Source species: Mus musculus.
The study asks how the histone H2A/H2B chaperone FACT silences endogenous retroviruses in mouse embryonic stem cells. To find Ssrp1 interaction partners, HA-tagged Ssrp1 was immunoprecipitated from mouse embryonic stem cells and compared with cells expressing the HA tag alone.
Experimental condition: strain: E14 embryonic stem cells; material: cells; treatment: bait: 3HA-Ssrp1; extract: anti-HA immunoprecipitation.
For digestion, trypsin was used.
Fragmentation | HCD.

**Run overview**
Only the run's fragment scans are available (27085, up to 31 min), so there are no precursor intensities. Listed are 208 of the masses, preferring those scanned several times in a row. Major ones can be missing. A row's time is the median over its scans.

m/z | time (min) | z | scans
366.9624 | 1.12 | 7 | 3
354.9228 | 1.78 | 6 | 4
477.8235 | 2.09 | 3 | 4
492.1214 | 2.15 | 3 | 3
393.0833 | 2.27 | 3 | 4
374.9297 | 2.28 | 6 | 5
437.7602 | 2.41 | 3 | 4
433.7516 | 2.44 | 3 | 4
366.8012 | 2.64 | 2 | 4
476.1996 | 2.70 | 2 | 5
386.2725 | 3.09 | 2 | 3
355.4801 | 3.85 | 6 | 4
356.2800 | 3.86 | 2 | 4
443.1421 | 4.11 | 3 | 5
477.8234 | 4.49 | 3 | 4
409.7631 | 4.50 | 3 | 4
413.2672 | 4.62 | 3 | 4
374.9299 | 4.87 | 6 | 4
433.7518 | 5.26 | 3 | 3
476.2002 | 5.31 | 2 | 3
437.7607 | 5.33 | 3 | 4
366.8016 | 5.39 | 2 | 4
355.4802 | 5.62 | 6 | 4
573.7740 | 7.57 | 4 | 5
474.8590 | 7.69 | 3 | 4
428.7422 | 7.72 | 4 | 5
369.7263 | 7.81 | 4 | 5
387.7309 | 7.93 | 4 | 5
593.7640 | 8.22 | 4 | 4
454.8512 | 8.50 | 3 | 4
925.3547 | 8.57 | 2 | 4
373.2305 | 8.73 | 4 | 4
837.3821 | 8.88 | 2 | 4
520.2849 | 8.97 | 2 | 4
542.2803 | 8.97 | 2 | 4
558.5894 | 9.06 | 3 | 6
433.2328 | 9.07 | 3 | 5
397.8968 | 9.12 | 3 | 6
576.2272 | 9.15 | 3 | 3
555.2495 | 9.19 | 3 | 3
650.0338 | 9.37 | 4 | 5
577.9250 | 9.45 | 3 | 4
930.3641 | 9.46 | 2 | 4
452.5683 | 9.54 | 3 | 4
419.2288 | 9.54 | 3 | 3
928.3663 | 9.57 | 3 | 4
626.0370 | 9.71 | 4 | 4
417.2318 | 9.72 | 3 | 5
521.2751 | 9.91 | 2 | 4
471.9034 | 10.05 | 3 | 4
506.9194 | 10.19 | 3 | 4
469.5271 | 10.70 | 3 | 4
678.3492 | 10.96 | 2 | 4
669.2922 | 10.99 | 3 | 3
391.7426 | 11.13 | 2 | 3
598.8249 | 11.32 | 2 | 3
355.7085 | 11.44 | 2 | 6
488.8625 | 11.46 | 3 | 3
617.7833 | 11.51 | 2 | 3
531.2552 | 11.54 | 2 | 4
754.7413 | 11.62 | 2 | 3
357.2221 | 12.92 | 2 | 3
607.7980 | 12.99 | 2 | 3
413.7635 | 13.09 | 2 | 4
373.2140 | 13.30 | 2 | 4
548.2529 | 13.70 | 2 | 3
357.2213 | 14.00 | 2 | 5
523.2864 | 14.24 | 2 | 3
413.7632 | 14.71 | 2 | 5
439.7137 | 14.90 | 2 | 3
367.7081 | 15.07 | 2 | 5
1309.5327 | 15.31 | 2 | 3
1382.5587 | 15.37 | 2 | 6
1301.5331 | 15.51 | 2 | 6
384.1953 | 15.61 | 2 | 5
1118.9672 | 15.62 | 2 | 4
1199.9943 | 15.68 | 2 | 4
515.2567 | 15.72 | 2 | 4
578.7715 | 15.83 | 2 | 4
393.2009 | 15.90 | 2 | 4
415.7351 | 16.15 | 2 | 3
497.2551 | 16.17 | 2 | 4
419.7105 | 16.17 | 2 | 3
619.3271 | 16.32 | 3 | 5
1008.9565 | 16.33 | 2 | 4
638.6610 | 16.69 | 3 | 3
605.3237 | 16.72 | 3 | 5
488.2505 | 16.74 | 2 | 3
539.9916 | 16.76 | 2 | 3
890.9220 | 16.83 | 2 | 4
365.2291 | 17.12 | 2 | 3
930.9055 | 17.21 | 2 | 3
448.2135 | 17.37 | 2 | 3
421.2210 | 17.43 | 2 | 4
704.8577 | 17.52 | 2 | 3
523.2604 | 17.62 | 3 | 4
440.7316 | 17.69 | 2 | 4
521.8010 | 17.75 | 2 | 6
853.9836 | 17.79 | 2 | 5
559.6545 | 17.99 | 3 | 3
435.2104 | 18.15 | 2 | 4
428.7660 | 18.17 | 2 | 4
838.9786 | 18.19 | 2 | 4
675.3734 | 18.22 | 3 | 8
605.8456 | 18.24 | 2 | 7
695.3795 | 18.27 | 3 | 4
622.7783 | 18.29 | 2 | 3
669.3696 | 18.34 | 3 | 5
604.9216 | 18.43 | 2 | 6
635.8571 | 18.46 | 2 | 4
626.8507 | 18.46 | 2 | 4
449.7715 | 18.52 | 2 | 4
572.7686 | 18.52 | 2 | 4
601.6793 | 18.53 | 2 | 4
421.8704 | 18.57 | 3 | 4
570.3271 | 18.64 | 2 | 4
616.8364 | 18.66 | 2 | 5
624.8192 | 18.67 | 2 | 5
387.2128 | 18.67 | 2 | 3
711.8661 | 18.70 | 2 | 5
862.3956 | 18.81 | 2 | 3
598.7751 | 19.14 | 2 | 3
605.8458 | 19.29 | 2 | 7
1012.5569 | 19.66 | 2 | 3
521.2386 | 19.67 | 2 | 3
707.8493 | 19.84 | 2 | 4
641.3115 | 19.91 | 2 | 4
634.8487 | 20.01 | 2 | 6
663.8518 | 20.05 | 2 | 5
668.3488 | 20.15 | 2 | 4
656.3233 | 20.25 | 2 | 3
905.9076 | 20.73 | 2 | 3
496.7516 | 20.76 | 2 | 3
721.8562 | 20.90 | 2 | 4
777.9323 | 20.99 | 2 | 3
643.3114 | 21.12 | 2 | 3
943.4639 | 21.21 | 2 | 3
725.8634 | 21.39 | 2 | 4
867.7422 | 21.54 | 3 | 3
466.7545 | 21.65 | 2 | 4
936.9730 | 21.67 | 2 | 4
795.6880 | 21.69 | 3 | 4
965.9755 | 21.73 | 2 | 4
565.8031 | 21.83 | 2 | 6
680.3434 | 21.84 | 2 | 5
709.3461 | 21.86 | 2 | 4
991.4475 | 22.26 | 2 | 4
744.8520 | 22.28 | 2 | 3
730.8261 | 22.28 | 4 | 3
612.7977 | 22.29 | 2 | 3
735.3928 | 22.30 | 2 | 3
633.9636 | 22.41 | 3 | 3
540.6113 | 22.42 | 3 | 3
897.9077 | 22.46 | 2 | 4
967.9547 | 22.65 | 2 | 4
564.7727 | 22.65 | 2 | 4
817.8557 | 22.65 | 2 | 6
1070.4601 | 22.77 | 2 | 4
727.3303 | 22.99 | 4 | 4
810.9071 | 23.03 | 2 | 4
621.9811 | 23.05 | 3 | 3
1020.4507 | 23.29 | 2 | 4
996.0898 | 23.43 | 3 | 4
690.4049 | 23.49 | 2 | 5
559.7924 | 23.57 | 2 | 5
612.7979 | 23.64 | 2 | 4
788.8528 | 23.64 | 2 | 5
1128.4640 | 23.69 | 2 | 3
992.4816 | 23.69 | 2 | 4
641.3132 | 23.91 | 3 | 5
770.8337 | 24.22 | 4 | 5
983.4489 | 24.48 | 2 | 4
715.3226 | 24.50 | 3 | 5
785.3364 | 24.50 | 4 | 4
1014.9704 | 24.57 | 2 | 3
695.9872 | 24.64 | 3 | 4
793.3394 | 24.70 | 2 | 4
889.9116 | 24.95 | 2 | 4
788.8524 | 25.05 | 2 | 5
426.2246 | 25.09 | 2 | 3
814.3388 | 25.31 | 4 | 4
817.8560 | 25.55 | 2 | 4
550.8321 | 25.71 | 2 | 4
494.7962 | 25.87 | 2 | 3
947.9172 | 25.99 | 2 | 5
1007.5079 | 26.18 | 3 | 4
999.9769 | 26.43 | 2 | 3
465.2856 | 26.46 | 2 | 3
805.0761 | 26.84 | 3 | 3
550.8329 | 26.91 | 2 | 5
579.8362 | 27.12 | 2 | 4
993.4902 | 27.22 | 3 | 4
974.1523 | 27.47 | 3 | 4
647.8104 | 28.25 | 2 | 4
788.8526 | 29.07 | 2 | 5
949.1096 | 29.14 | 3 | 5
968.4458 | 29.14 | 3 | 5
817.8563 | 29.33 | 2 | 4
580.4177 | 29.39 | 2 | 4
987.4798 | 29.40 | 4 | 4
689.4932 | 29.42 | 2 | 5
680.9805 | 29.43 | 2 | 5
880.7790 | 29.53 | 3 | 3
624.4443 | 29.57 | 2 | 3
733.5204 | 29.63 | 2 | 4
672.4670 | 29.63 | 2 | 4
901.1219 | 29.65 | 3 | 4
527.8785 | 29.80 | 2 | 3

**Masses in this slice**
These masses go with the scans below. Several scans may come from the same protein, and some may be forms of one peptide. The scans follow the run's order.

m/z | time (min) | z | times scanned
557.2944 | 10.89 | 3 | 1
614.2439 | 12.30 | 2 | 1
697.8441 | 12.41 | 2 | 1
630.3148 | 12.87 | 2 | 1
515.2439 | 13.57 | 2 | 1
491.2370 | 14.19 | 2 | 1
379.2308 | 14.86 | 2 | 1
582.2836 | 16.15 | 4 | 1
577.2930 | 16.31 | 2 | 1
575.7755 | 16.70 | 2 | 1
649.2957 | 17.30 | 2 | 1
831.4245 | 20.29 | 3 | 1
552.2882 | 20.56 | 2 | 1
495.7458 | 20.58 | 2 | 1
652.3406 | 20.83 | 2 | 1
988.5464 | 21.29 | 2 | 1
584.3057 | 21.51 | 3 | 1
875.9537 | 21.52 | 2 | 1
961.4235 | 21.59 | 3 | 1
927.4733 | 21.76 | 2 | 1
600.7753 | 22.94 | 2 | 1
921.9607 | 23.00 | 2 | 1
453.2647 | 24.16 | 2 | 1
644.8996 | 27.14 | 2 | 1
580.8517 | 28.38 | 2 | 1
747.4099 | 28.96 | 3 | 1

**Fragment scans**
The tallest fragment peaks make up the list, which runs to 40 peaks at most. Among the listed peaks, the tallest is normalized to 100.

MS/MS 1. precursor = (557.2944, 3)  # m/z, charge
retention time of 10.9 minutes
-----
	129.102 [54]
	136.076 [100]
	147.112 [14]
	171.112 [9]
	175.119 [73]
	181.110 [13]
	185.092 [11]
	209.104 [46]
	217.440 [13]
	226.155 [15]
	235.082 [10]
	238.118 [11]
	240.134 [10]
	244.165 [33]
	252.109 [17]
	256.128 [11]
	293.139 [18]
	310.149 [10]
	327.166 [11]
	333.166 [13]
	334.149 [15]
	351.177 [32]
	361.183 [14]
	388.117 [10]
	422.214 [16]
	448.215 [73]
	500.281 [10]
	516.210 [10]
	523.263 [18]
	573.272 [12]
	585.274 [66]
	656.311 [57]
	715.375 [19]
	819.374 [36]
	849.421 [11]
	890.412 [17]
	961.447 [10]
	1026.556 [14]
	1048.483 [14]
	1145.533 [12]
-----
Peak annotations: 129.102 is y1-H2O; 147.112 is y1; 226.155 is b2; 244.165 is y2; 500.281 is y5; 516.210 is b4; 715.375 is y7; 1026.556 is y10
First choice: KPC[+58.0055]EKPTLSQGAQPK
Confidence: highly likely
Protein: Anillin (Anln, Q8K298)
Likely interfering peptide: VNHATPSAAYAHSADR [z=3] - 175.119 is y1; 351.177 is b3; 361.183 is y3; 422.214 is b4; 448.215 is y4; 523.263 is b5; 585.274 is y5; 656.311 is y6; 819.374 is y7; 849.421 is b9; 890.412 is y8; 961.447 is y9; 1048.483 is y10; 1145.533 is y11

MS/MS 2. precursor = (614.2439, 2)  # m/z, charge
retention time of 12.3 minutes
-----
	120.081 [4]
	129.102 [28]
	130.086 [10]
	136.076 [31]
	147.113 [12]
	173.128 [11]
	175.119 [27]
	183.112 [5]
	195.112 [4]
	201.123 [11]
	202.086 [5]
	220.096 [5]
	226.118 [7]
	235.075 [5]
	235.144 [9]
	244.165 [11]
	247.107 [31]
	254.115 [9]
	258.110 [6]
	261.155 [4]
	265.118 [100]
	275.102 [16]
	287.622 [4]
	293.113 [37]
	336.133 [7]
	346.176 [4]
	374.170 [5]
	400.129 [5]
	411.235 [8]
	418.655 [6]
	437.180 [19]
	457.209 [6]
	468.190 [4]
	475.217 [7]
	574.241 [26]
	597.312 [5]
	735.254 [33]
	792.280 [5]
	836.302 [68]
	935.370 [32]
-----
Peak annotations: 136.076 is imm Y; 173.128 is int(VT-CO); 175.119 is y1; 183.112 is int(VT-H2O); 201.123 is int(VT); 265.118 is a2; 275.102 is b2-H2O; 287.622 is y4²⁺; 293.113 is b2; 336.133 is y2; 374.170 is b3-H2O; 400.129 is int(TC[+58.0055]H); 418.655 is y6²⁺; 437.180 is y3; 468.190 is y7²⁺; 475.217 is b4-H2O; 574.241 is y4; 735.254 is y5; 836.302 is y6; 935.370 is y7
First choice: EYVTC[+58.0055]HTC[+58.0055]R
Confidence: highly likely
Protein: Eukaryotic translation initiation factor 2 subunit 2 (Eif2s2, Q99L45)

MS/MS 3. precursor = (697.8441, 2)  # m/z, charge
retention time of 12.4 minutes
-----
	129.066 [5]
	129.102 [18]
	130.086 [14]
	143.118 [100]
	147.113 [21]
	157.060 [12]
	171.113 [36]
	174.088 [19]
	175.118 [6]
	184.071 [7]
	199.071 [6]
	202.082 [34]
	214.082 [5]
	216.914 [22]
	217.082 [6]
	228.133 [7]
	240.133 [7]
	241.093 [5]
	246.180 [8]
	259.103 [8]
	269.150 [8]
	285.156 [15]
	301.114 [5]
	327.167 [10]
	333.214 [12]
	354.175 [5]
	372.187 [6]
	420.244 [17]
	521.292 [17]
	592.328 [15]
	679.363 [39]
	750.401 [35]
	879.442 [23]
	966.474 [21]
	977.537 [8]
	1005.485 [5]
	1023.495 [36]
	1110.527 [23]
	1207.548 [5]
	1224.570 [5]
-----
Peak annotations: 129.102 is y1-H2O; 130.086 is y1-NH3; 143.118 is a2; 147.113 is y1; 171.113 is b2; 174.088 is int(NS-CO); 184.071 is int(NS-H2O); 199.071 is int(SE-H2O); 202.082 is int(NS); 217.082 is int(SE); 228.133 is int(LN); 241.093 is int(NSG-H2O); 246.180 is y2; 259.103 is int(NSG); 285.156 is b3; 333.214 is y3; 354.175 is b4-H2O; 372.187 is b4; 420.244 is y4; 521.292 is y5; 592.328 is y6; 679.363 is y7; 750.401 is y8; 879.442 is y9; 966.474 is y10; 1005.485 is y11-H2O; 1023.495 is y11; 1110.527 is y12; 1207.548 is y13-NH3; 1224.570 is y13
First choice: GLNSGSEASATSSVK
Confidence: almost certain
Protein: Anillin (Anln, Q8K298)

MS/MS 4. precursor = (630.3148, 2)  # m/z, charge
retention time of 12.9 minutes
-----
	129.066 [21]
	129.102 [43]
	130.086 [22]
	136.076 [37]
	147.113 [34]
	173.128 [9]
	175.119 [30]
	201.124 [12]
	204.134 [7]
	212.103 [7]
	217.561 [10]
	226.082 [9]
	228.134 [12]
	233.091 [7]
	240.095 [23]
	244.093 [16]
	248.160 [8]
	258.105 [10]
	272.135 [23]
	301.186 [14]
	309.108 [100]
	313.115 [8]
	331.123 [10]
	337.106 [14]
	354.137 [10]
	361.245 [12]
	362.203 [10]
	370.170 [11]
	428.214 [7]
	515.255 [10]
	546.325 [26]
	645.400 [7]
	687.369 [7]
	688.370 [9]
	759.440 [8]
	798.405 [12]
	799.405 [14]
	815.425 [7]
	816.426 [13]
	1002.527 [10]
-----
Peak annotations: 129.102 is y1-H2O; 130.086 is y1-NH3; 147.113 is y1; 240.095 is b2-H2O; 258.105 is b2; 354.137 is b3-H2O; 361.245 is y3; 546.325 is y5; 645.400 is y6; 759.440 is y7; 1002.527 is y9
First choice: EQNENVGQTLK
Confidence: almost certain
Protein: HAUS augmin-like complex subunit 5 (Haus5, Q9D786)

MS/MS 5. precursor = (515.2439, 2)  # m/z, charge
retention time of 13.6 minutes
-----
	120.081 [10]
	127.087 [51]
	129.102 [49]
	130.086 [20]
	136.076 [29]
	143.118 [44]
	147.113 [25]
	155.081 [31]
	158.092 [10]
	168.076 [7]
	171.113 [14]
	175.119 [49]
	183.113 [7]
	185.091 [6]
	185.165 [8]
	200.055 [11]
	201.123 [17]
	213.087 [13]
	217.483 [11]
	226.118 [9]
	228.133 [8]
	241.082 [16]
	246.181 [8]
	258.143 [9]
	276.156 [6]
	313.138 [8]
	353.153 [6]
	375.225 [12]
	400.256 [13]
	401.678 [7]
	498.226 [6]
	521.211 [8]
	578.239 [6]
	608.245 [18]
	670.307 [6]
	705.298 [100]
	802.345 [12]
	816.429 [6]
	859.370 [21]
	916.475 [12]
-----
Peak annotations: 127.087 is int(GP-CO); 143.118 is a2; 155.081 is int(GP); 158.092 is y1-NH3; 171.113 is b2; 175.119 is y1; 185.091 is int(PS); 228.133 is b3; 353.153 is y6²⁺; 401.678 is y7²⁺; 521.211 is y4; 608.245 is y5; 705.298 is y6; 802.345 is y7; 859.370 is y8
First choice: GIGPPSGC[+58.0055]QR
Confidence: highly likely
Protein: Developmental pluripotency-associated protein 2 (Dppa2, Q9CWH0)

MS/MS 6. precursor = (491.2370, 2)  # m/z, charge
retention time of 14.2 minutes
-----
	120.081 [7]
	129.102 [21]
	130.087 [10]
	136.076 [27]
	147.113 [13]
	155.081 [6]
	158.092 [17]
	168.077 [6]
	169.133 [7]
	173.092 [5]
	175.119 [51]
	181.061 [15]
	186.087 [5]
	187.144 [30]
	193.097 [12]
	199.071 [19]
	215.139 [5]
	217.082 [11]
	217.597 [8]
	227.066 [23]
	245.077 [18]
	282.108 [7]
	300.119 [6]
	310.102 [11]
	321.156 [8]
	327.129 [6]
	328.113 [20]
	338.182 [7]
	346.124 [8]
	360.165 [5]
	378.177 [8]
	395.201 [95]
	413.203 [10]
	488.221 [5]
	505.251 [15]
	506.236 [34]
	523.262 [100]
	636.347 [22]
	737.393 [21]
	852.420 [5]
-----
Peak annotations: 136.076 is imm Y; 158.092 is y1-NH3; 175.119 is y1; 186.087 is int(QG); 187.144 is int(TI-CO); 215.139 is int(TI); 217.082 is a2; 227.066 is b2-H2O; 245.077 is b2; 321.156 is y2-NH3; 328.113 is b3-H2O; 338.182 is y2; 346.124 is b3; 378.177 is y3-NH3; 395.201 is y3; 505.251 is y4-H2O; 506.236 is y4-NH3; 523.262 is y4; 636.347 is y5; 737.393 is y6; 852.420 is y7
First choice: EDTIQGYR
Confidence: almost certain
Protein: X-ray repair cross-complementing protein 5 (Xrcc5, P27641)

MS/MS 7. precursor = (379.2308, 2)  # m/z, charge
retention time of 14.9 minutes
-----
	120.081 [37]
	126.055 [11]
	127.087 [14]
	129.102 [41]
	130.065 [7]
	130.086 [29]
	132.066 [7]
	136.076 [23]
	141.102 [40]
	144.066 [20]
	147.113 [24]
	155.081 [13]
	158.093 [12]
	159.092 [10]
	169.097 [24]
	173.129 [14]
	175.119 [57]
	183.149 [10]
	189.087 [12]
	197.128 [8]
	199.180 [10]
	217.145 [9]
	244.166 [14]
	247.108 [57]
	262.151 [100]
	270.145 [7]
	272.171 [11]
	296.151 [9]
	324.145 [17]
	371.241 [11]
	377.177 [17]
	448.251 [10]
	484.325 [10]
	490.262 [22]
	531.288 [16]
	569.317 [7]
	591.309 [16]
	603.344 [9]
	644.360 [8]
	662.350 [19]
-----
Peak annotations: 158.093 is y1-NH3; 175.119 is y1; 262.151 is y2; 448.251 is y4; 644.360 is y6
First choice: LVPSVSR
Confidence: about even
Other candidates: VPLVSSR, less likely; IITADPK, less likely
More than one sequence is compatible with the scan.

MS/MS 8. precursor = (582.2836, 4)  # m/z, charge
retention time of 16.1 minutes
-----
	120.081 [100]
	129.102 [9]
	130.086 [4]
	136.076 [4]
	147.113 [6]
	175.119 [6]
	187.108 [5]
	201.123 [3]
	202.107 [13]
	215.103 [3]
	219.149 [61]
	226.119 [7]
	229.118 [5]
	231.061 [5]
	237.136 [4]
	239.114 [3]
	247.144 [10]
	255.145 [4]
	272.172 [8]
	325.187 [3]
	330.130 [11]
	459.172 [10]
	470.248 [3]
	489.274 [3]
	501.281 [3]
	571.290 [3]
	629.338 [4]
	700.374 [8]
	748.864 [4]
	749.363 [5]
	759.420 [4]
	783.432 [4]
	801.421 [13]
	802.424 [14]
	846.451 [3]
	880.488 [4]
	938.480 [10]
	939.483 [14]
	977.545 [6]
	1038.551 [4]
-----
Peak annotations: 120.081 is imm F; 129.102 is y1-H2O; 130.086 is y1-NH3; 147.113 is y1; 201.123 is y2-NH3; 226.119 is b2-NH3
First choice: KNQVTAQDVFQDNHEEGPAAK
Confidence: about even
Protein: X-ray repair cross-complementing protein 5 (Xrcc5, P27641), if the peptide is right

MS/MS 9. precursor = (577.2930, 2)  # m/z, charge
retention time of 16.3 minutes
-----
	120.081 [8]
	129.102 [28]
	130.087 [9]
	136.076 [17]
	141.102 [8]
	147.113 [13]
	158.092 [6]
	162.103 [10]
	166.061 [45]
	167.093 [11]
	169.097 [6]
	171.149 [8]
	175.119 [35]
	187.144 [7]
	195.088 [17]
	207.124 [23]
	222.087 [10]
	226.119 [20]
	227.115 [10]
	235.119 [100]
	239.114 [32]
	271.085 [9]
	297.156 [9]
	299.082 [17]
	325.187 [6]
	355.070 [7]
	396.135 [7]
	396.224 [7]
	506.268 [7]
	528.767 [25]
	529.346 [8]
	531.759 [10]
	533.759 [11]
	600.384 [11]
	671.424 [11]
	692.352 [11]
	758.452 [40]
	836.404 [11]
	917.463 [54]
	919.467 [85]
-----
Peak annotations: 158.092 is y1-NH3; 175.119 is y1; 207.124 is a2; 235.119 is b2; 271.085 is int(HC[+58.0055]-CO); 299.082 is int(HC[+58.0055]); 396.135 is b3; 528.767 is y10²⁺; 529.346 is y5; 600.384 is y6; 671.424 is y7; 758.452 is y8; 919.467 is y9
First choice: PHC[+58.0055]SAAGAILR
Confidence: highly likely
Protein: Recombining binding protein suppressor of hairless (Rbpj, P31266)

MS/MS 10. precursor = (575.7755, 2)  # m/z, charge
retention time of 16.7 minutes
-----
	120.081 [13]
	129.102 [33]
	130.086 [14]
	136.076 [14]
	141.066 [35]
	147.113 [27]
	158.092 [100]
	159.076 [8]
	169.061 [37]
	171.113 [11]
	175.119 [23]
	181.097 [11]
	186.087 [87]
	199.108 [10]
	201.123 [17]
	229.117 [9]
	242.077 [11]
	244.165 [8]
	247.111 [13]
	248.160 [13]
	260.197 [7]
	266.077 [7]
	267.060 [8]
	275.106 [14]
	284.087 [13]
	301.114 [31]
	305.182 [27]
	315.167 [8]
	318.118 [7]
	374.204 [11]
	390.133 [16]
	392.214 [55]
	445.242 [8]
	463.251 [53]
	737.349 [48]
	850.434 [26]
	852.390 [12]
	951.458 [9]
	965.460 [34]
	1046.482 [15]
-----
Peak annotations: 129.102 is y1-H2O; 130.086 is y1-NH3; 141.066 is int(AS-H2O); 147.113 is y1; 158.092 is a2; 159.076 is int(AS); 169.061 is b2-NH3; 186.087 is b2; 201.123 is int(DL-CO); 229.117 is int(DL); 247.111 is int(LC[+58.0055]-CO); 248.160 is y2; 275.106 is int(LC[+58.0055]); 284.087 is b3-NH3; 301.114 is b3; 305.182 is y3; 374.204 is y4-H2O; 390.133 is int(DLC[+58.0055]); 392.214 is y4; 445.242 is y5-H2O; 463.251 is y5; 737.349 is y7; 850.434 is y8; 965.460 is y9
First choice: NADLC[+58.0055]IASGTK
Confidence: highly likely
Protein: Recombining binding protein suppressor of hairless (Rbpj, P31266)

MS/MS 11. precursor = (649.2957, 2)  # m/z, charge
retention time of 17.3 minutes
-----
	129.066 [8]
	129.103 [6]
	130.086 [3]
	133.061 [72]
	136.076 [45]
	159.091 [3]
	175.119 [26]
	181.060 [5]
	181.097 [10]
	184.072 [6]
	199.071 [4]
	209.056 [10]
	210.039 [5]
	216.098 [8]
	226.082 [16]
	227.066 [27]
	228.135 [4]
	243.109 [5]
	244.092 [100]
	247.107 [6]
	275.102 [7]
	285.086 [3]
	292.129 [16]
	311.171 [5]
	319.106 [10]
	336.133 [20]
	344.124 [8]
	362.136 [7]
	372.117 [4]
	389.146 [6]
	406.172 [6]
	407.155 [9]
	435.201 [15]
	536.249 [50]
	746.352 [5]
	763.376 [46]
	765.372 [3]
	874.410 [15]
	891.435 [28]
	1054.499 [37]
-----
Peak annotations: 136.076 is imm Y; 175.119 is y1; 216.098 is a2; 226.082 is b2-H2O; 227.066 is b2-NH3; 228.135 is int(NI); 243.109 is int(QN); 244.092 is b2; 292.129 is int(QY); 319.106 is y2-NH3; 336.133 is y2; 344.124 is int(TVC[+58.0055]-H2O); 362.136 is int(TVC[+58.0055]); 389.146 is b3-H2O; 406.172 is int(YQN); 407.155 is b3; 435.201 is y3; 536.249 is y4; 746.352 is y6-NH3; 763.376 is y6; 874.410 is y7-NH3; 891.435 is y7; 1054.499 is y8
First choice: DQYQNITVC[+58.0055]R
Confidence: highly likely
Protein: X-ray repair cross-complementing protein 5 (Xrcc5, P27641)

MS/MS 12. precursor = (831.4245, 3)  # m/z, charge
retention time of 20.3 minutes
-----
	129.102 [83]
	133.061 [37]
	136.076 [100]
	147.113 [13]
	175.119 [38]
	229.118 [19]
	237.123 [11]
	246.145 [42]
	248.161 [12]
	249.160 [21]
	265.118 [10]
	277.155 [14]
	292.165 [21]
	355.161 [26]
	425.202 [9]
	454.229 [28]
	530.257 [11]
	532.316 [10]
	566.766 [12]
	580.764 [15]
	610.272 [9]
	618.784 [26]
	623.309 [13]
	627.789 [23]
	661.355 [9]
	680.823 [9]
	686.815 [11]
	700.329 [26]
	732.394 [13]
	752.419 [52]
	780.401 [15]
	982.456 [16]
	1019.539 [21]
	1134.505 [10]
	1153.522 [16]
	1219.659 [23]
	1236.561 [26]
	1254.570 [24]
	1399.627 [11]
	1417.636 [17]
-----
Peak annotations: 129.102 is y1-H2O; 136.076 is imm Y; 147.113 is y1; 248.161 is y2; 292.165 is b2; 532.316 is y5; 580.764 is b9²⁺; 661.355 is y6; 680.823 is b11²⁺; 732.394 is y7; 1019.539 is y10; 1219.659 is y12
First choice: YKTEKEEDHISISSLAEGNITK
Confidence: highly likely
Protein: X-ray repair cross-complementing protein 5 (Xrcc5, P27641)

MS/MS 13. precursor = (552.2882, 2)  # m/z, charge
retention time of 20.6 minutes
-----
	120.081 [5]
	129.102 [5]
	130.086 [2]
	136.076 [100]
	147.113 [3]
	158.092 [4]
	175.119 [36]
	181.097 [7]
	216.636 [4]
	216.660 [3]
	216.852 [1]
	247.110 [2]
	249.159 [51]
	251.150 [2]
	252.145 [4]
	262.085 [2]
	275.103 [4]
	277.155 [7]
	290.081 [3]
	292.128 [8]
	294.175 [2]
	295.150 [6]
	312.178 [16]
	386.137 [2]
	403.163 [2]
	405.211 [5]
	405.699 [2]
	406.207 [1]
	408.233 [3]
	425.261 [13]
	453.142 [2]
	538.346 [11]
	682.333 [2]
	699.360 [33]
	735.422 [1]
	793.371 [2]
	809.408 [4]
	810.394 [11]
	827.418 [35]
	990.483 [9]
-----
Peak annotations: 136.076 is imm Y; 158.092 is y1-NH3; 175.119 is y1; 247.110 is int(C[+58.0055]L-CO); 249.159 is a2; 251.150 is int(LH); 262.085 is int(QC[+58.0055]-CO); 275.103 is int(C[+58.0055]L); 277.155 is b2; 290.081 is int(QC[+58.0055]); 292.128 is int(YQ); 295.150 is y2-NH3; 312.178 is y2; 403.163 is int(QC[+58.0055]L); 405.211 is b3; 405.699 is y6-NH3²⁺; 408.233 is y3-NH3; 425.261 is y3; 453.142 is int(YQC[+58.0055]); 538.346 is y4; 682.333 is y5-NH3; 699.360 is y5; 810.394 is y6-NH3; 827.418 is y6; 990.483 is y7
First choice: LYQC[+58.0055]LLHR
Confidence: highly likely
Protein: X-ray repair cross-complementing protein 5 (Xrcc5, P27641)

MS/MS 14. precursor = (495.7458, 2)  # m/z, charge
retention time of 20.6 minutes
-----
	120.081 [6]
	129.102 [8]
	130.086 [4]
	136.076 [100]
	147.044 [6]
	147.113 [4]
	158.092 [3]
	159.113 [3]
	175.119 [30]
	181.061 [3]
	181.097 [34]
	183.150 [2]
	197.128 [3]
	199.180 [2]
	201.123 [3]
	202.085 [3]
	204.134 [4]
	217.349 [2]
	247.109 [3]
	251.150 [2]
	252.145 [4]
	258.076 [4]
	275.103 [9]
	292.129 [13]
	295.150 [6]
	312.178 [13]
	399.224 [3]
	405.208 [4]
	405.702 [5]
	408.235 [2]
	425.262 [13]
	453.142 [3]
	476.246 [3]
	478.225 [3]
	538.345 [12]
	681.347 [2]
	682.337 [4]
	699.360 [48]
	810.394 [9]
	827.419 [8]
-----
Against scan 13, this peptide measures about 113.08 Da lighter. Recurring here: scan 13's y1, y2, y3, y4, y5 and y6. Moved by the same mass: that scan's b3 to 292.129 (b2 here).
Peak annotations: 136.076 is imm Y; 158.092 is y1-NH3; 175.119 is y1; 251.150 is int(LH); 275.103 is b2-NH3; 292.129 is b2; 295.150 is y2-NH3; 312.178 is y2; 405.702 is y6-NH3²⁺; 408.235 is y3-NH3; 425.262 is y3; 453.142 is b3; 538.345 is y4; 682.337 is y5-NH3; 699.360 is y5; 810.394 is y6-NH3; 827.419 is y6
First choice: YQC[+58.0055]LLHR
Confidence: highly likely
Protein: X-ray repair cross-complementing protein 5 (Xrcc5, P27641)

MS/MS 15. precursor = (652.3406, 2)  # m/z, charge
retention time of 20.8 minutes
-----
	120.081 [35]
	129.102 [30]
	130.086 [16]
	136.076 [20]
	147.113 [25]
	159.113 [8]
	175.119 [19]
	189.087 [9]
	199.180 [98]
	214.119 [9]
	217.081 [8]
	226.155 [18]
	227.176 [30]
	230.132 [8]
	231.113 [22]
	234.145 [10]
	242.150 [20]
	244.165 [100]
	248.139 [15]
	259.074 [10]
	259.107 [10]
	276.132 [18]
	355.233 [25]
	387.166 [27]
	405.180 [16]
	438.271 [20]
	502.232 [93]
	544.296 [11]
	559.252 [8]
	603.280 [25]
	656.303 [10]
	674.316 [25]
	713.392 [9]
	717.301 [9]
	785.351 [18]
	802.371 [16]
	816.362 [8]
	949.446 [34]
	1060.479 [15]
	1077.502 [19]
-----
Peak annotations: 120.081 is imm F; 129.102 is y1-H2O; 130.086 is y1-NH3; 147.113 is y1; 199.180 is a2; 226.155 is y2-H2O; 227.176 is b2; 242.150 is int(IQ); 244.165 is y2; 248.139 is int(QF-CO); 259.074 is int(PC[+58.0055]); 276.132 is int(QF); 355.233 is b3; 387.166 is y3-H2O; 405.180 is y3; 502.232 is y4; 603.280 is y5; 656.303 is y6-H2O; 674.316 is y6; 785.351 is y7-NH3; 802.371 is y7; 949.446 is y8; 1060.479 is y9-NH3; 1077.502 is y9
First choice: IIQFQATPC[+58.0055]PK
Confidence: highly likely
Protein: Recombining binding protein suppressor of hairless (Rbpj, P31266)

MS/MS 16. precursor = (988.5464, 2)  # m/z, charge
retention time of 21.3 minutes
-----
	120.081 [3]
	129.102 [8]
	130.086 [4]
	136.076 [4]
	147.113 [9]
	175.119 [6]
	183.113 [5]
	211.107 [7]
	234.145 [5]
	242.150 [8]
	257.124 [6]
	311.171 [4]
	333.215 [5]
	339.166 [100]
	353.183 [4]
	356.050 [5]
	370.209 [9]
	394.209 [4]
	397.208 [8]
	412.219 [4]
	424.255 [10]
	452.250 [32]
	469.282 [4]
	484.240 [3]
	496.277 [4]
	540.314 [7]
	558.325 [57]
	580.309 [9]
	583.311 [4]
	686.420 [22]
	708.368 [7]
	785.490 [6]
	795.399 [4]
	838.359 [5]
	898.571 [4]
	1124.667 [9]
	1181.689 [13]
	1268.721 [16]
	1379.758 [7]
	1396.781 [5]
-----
Peak annotations: 129.102 is y1-H2O; 130.086 is y1-NH3; 147.113 is y1; 183.113 is a2; 211.107 is b2; 242.150 is int(QL); 257.124 is int(QQ); 311.171 is a3; 333.215 is y3; 339.166 is b3; 370.209 is int(QLQ); 397.208 is int(GPEL); 412.219 is int(PGASV); 424.255 is a4; 452.250 is b4; 540.314 is y6-H2O; 558.325 is y6; 580.309 is b5; 686.420 is y7; 708.368 is b6; 785.490 is y8; 795.399 is b7; 898.571 is y9; 1124.667 is y11; 1181.689 is y12; 1268.721 is y13; 1379.758 is y14-NH3; 1396.781 is y14
First choice: (pyro)-QVQLQQSGPELVKPGASVK
Confidence: almost certain
Protein: Immunoglobulin heavy variable 1-82 (Ighv1-82, A0A0G2JEU7)

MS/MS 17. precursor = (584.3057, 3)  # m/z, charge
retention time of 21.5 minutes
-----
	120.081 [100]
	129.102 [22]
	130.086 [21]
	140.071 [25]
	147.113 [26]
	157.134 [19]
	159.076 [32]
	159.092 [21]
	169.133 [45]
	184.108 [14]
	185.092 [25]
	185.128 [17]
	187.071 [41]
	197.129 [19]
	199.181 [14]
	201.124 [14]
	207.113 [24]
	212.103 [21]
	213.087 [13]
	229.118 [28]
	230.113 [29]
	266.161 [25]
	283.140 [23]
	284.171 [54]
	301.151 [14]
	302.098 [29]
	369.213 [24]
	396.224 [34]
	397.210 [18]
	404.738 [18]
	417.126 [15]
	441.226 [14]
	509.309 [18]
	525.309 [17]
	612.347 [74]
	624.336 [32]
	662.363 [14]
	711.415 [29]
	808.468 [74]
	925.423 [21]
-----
Peak annotations: 129.102 is y1-H2O; 130.086 is y1-NH3; 147.113 is y1; 157.134 is int(AL-CO); 159.076 is int(DA-CO); 169.133 is int(PV-CO); 185.128 is int(AL); 187.071 is int(DA); 197.129 is int(PV); 201.124 is int(LD-CO); 212.103 is b2-H2O; 213.087 is b2-NH3; 229.118 is int(LD); 230.113 is b2; 266.161 is y2-H2O; 283.140 is b3-H2O; 284.171 is y2; 301.151 is b3; 302.098 is int(DAD); 396.224 is b4-H2O; 397.210 is b4-NH3; 404.738 is y7²⁺; 417.126 is int(DADD); 509.309 is b5-H2O; 525.309 is y4; 612.347 is y5; 624.336 is b6-H2O; 662.363 is int(PVSQLH); 711.415 is y6; 808.468 is y7; 925.423 is b9-H2O
First choice: QTALLDADDPVSQLHK
Confidence: almost certain
Protein: Recombining binding protein suppressor of hairless (Rbpj, P31266)

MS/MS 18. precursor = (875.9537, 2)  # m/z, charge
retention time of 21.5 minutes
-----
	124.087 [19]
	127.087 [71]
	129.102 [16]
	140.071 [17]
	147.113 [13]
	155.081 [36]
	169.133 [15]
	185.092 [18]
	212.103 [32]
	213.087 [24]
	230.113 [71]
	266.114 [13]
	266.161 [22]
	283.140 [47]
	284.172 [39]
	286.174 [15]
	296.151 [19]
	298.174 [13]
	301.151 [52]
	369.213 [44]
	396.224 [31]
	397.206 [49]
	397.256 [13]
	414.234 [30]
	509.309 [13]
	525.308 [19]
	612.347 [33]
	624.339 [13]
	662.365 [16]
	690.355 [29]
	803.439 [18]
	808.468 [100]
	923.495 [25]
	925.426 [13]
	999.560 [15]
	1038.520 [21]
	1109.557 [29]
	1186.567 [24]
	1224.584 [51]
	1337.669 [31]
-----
Same neutral mass as scan 17, in a different charge state and at about the same time. The peaks in common include scan 17's b2, b3, y1, y2, y5 and y7.
Peak annotations: 129.102 is y1-H2O; 147.113 is y1; 212.103 is b2-H2O; 213.087 is b2-NH3; 230.113 is b2; 266.161 is y2-H2O; 283.140 is b3-H2O; 284.172 is y2; 286.174 is int(TAL); 301.151 is b3; 396.224 is b4-H2O; 397.206 is b4-NH3; 397.256 is y3; 414.234 is b4; 509.309 is b5-H2O; 612.347 is y5; 624.339 is b6-H2O; 662.365 is int(PVSQLH); 808.468 is y7; 923.495 is y8; 925.426 is b9-H2O; 1038.520 is y9; 1109.557 is y10; 1224.584 is y11; 1337.669 is y12
First choice: QTALLDADDPVSQLHK
Confidence: almost certain
Protein: Recombining binding protein suppressor of hairless (Rbpj, P31266)

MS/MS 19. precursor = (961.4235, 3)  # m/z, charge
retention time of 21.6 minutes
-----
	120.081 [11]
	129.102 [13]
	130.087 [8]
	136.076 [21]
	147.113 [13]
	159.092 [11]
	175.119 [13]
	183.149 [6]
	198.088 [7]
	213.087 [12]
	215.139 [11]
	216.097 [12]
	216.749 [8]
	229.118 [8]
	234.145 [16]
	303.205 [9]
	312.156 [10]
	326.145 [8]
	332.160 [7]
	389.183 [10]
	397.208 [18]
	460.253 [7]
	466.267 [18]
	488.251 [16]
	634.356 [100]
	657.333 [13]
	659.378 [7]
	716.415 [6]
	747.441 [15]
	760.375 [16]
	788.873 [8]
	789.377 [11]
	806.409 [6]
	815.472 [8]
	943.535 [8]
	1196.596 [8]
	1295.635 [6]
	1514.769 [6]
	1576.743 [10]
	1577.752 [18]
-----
Peak annotations: 136.076 is imm Y; 175.119 is y1; 213.087 is b2-H2O; 312.156 is b3-H2O; 1196.596 is y10; 1295.635 is y11
First choice: ETVYC[+58.0055]LNDDDETEVSKEDTIQGYR at M+2
Confidence: about even
Protein: X-ray repair cross-complementing protein 5 (Xrcc5, P27641), if the peptide is right

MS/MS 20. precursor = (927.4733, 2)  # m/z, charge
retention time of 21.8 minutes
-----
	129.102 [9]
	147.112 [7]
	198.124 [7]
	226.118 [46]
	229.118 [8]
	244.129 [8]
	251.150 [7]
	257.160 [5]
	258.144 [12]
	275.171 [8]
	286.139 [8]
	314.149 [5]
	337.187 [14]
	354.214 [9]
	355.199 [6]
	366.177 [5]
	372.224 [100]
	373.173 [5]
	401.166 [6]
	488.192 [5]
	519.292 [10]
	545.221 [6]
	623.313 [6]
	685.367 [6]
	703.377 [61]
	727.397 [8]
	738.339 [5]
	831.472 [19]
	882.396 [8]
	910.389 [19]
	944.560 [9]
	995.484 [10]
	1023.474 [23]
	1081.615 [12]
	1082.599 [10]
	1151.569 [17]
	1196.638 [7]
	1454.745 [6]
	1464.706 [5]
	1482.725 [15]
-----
Peak annotations: 129.102 is y1-H2O; 147.112 is y1; 198.124 is int(PQ-CO); 226.118 is int(PQ); 229.118 is int(DL); 251.150 is int(HL); 257.160 is y2-H2O; 258.144 is a3; 275.171 is y2; 286.139 is b3; 354.214 is y3-H2O; 355.199 is y3-NH3; 366.177 is int(LDH); 372.224 is y3; 373.173 is a4; 401.166 is b4; 519.292 is y4; 545.221 is b6; 685.367 is y6-H2O; 703.377 is y6; 727.397 is y13²⁺; 831.472 is y7; 882.396 is a9; 910.389 is b9; 944.560 is y8; 995.484 is a10; 1023.474 is b10; 1081.615 is y9; 1151.569 is b11; 1196.638 is y10; 1464.706 is b14-H2O; 1482.725 is b14
First choice: GDLDSGLDHLKPSFPQK
Confidence: almost certain
Protein: X-ray repair cross-complementing protein 5 (Xrcc5, P27641)

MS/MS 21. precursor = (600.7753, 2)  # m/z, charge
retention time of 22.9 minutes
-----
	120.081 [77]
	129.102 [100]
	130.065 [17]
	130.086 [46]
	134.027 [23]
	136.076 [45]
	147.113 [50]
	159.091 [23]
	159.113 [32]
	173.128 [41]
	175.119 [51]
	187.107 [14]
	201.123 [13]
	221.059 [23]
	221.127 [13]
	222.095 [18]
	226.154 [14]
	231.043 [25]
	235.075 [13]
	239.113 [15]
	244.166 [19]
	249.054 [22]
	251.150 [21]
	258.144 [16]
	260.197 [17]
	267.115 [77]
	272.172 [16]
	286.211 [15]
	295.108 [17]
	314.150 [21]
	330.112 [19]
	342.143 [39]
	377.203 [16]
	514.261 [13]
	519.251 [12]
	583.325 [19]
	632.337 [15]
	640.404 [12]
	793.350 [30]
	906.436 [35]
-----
Peak annotations: 136.076 is imm Y; 175.119 is y1; 267.115 is a2; 295.108 is b2; 519.251 is y4; 632.337 is y5; 793.350 is y6; 906.436 is y7
First choice: MYLC[+58.0055]LSQER
Confidence: highly likely
Protein: Recombining binding protein suppressor of hairless (Rbpj, P31266)

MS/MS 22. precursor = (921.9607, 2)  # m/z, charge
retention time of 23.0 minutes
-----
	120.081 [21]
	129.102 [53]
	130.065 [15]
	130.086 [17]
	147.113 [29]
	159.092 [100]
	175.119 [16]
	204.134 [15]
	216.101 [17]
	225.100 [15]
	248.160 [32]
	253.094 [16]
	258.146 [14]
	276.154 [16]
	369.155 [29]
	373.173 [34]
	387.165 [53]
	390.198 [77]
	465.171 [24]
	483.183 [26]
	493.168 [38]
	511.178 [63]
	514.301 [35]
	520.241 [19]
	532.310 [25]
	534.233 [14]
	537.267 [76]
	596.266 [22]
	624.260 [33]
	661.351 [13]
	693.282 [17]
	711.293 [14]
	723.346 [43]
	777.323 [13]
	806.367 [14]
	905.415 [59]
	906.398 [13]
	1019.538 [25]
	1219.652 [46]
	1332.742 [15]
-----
Relative to scan 12, this peptide measures about 649.34 Da lighter. Shared peaks include that scan's y1, y2, y5, y6, y10 and y12.
Peak annotations: 129.102 is y1-H2O; 130.086 is y1-NH3; 147.113 is y1; 248.160 is y2; 483.183 is a4; 493.168 is b4-H2O; 511.178 is b4; 514.301 is y5-H2O; 532.310 is y5; 596.266 is a5; 624.260 is b5; 661.351 is y6; 693.282 is b6-H2O; 711.293 is b6; 806.367 is b7-H2O; 1019.538 is y10; 1219.652 is y12; 1332.742 is y13
First choice: EEDHISISSLAEGNITK
Confidence: almost certain
Protein: X-ray repair cross-complementing protein 5 (Xrcc5, P27641)

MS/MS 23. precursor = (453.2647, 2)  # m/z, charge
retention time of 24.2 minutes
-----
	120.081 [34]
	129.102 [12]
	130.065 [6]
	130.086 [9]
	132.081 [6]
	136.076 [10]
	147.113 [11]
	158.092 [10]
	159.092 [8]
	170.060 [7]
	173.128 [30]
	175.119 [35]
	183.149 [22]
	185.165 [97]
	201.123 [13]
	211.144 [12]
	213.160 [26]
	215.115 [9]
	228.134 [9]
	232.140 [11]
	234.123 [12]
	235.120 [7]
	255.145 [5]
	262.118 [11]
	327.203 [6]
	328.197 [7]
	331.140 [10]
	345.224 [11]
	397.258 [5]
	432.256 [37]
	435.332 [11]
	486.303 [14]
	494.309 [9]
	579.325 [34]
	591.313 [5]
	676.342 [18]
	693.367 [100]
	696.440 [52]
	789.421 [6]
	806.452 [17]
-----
Peak annotations: 120.081 is imm F; 158.092 is y1-NH3; 173.128 is int(SL-CO); 175.119 is y1; 185.165 is a2; 201.123 is int(SL); 213.160 is b2; 215.115 is y2-NH3; 228.134 is int(LN); 232.140 is y2; 234.123 is int(NF-CO); 262.118 is int(NF); 327.203 is b3; 328.197 is y3-NH3; 345.224 is y3; 432.256 is y4; 579.325 is y5; 676.342 is y6-NH3; 693.367 is y6; 789.421 is y7-NH3; 806.452 is y7
First choice: VLNFSLGR
Confidence: almost certain
Protein: G2/mitotic-specific cyclin-B1 (Ccnb1, P24860)

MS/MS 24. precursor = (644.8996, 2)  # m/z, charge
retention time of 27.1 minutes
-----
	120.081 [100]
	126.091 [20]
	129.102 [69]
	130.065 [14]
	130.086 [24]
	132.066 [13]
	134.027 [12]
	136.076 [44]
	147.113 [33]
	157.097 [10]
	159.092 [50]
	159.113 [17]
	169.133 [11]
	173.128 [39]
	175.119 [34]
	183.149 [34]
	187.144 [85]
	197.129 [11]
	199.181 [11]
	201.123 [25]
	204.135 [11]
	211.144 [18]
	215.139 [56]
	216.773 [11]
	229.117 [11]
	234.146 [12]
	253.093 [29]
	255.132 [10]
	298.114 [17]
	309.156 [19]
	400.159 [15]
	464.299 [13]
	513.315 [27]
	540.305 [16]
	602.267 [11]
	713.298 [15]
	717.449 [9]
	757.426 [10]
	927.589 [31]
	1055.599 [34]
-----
Peak annotations: 120.081 is imm F; 129.102 is y1-H2O; 130.086 is y1-NH3; 147.113 is y1; 187.144 is a2; 197.129 is b2-H2O; 215.139 is b2; 464.299 is y8²⁺; 540.305 is int(PLTEV); 717.449 is y6; 927.589 is y8
First choice: TLFPLTEVIKK
Confidence: highly likely
Protein: X-ray repair cross-complementing protein 5 (Xrcc5, P27641)

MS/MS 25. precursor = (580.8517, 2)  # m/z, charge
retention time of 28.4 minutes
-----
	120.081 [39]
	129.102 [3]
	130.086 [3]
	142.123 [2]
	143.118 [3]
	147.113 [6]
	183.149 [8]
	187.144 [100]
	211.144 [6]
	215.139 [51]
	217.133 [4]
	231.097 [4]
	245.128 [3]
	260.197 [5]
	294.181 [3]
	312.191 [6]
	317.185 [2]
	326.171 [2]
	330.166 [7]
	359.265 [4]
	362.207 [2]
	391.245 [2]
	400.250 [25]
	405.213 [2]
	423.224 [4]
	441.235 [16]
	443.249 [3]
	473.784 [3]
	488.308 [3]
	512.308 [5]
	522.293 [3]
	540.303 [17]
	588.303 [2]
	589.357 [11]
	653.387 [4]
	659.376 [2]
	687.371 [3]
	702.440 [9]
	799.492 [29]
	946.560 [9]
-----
Compared with scan 24, the neutral mass is about 128.10 Da lighter. Shared peaks include scan 24's b2 and y1. Moved by the same mass, divided by the ion's charge: that scan's y6 to 589.357 (y5 here), y8 to 799.492 (y7 here), y8²⁺ to 400.250 (y7²⁺ here).
Peak annotations: 120.081 is imm F; 129.102 is y1-H2O; 130.086 is y1-NH3; 147.113 is y1; 183.149 is int(PL-CO); 187.144 is a2; 211.144 is int(PL); 215.139 is b2; 217.133 is int(FP-CO); 231.097 is int(TE); 245.128 is int(FP); 260.197 is y2; 294.181 is int(PLT-H2O); 312.191 is int(PLT); 330.166 is int(TEV); 359.265 is y3; 362.207 is b3; 391.245 is y7-H2O²⁺; 400.250 is y7²⁺; 441.235 is int(PLTE); 443.249 is int(LTEV); 473.784 is y8²⁺; 488.308 is y4; 540.303 is int(PLTEV); 589.357 is y5; 653.387 is int(PLTEVI); 702.440 is y6; 799.492 is y7; 946.560 is y8
First choice: TLFPLTEVIK
Confidence: almost certain
Protein: X-ray repair cross-complementing protein 5 (Xrcc5, P27641)

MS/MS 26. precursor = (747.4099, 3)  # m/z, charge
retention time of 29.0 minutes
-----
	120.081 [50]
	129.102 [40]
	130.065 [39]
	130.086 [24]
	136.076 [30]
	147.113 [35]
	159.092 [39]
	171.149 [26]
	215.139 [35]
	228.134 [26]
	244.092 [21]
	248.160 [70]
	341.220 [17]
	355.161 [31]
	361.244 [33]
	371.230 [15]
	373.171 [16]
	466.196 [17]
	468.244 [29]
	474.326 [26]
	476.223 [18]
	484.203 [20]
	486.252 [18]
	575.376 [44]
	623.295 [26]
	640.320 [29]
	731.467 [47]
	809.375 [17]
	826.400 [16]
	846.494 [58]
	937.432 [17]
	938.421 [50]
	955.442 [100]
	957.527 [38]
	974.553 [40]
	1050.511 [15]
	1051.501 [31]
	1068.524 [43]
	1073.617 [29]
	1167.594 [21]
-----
Peak annotations: 120.081 is imm F; 129.102 is y1-H2O; 130.086 is y1-NH3; 147.113 is y1; 159.092 is imm W; 215.139 is int(TL); 228.134 is int(LN); 244.092 is int(QD); 248.160 is y2; 361.244 is y3; 371.230 is int(GVTL); 373.171 is int(DGVT); 474.326 is y4; 476.223 is b4-NH3; 575.376 is y5; 623.295 is b5-NH3; 640.320 is b5; 731.467 is y7; 809.375 is b6-NH3; 826.400 is b6; 846.494 is y8; 937.432 is b7-H2O; 938.421 is b7-NH3; 955.442 is b7; 957.527 is y9-NH3; 974.553 is y9; 1050.511 is b8-H2O; 1051.501 is b8-NH3; 1068.524 is b8; 1073.617 is y10; 1167.594 is b9
First choice: QLNHFWEIVVQDGVTLITK
Confidence: almost certain
Protein: X-ray repair cross-complementing protein 5 (Xrcc5, P27641)

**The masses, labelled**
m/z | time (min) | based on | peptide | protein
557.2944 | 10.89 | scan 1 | KPC[+58.0055]EKPTLSQGAQPK | Anln
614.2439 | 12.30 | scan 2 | EYVTC[+58.0055]HTC[+58.0055]R | Eif2s2
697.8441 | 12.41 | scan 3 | GLNSGSEASATSSVK | Anln
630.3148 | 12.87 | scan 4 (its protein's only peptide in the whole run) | EQNENVGQTLK | Haus5 (rests on one peptide)
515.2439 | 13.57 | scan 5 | GIGPPSGC[+58.0055]QR | Dppa2
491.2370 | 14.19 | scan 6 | EDTIQGYR | Xrcc5
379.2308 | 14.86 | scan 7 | LVPSVSR (only a guess) | -
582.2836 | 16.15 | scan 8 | KNQVTAQDVFQDNHEEGPAAK (uncertain) | Xrcc5, if the peptide is right
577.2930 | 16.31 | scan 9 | PHC[+58.0055]SAAGAILR | Rbpj
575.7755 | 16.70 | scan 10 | NADLC[+58.0055]IASGTK | Rbpj
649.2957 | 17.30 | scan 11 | DQYQNITVC[+58.0055]R | Xrcc5
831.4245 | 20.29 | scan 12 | YKTEKEEDHISISSLAEGNITK | Xrcc5
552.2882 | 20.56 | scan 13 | LYQC[+58.0055]LLHR | Xrcc5
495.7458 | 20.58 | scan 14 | YQC[+58.0055]LLHR | Xrcc5
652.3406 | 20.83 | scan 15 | IIQFQATPC[+58.0055]PK | Rbpj
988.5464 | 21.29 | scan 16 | (pyro)-QVQLQQSGPELVKPGASVK | Ighv1-82
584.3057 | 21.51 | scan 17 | QTALLDADDPVSQLHK | Rbpj
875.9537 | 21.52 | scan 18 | QTALLDADDPVSQLHK | Rbpj
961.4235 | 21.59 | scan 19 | ETVYC[+58.0055]LNDDDETEVSKEDTIQGYR at M+2 (uncertain) | Xrcc5, if the peptide is right
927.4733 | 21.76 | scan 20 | GDLDSGLDHLKPSFPQK | Xrcc5
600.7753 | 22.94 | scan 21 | MYLC[+58.0055]LSQER | Rbpj
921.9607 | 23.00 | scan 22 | EEDHISISSLAEGNITK | Xrcc5
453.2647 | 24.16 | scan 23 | VLNFSLGR | Ccnb1
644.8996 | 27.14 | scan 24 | TLFPLTEVIKK | Xrcc5
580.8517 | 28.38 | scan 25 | TLFPLTEVIK | Xrcc5
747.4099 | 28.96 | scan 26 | QLNHFWEIVVQDGVTLITK | Xrcc5

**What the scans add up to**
- Scans 1 and 3: 2 peptides of Anillin (Anln, Q8K298). These scans cover residues 128-142 and 326-340 of its 1121 residues.
- Scans 6, 11, 12, 13, 14, 20, 22, 24, 25 and 26: 10 peptides of X-ray repair cross-complementing protein 5 (Xrcc5, P27641). These scans cover residues 72-81, 179-195, 308-315, 490-497, 535-545, 568-589 and 671-689 of its 732 residues. Scans 8 and 19 may belong here too.
- Scans 9, 10, 15, 17, 18 and 21: 5 peptides of Recombining binding protein suppressor of hairless (Rbpj, P31266). These scans cover residues 202-212, 296-311, 322-341 and 478-488 of its 526 residues.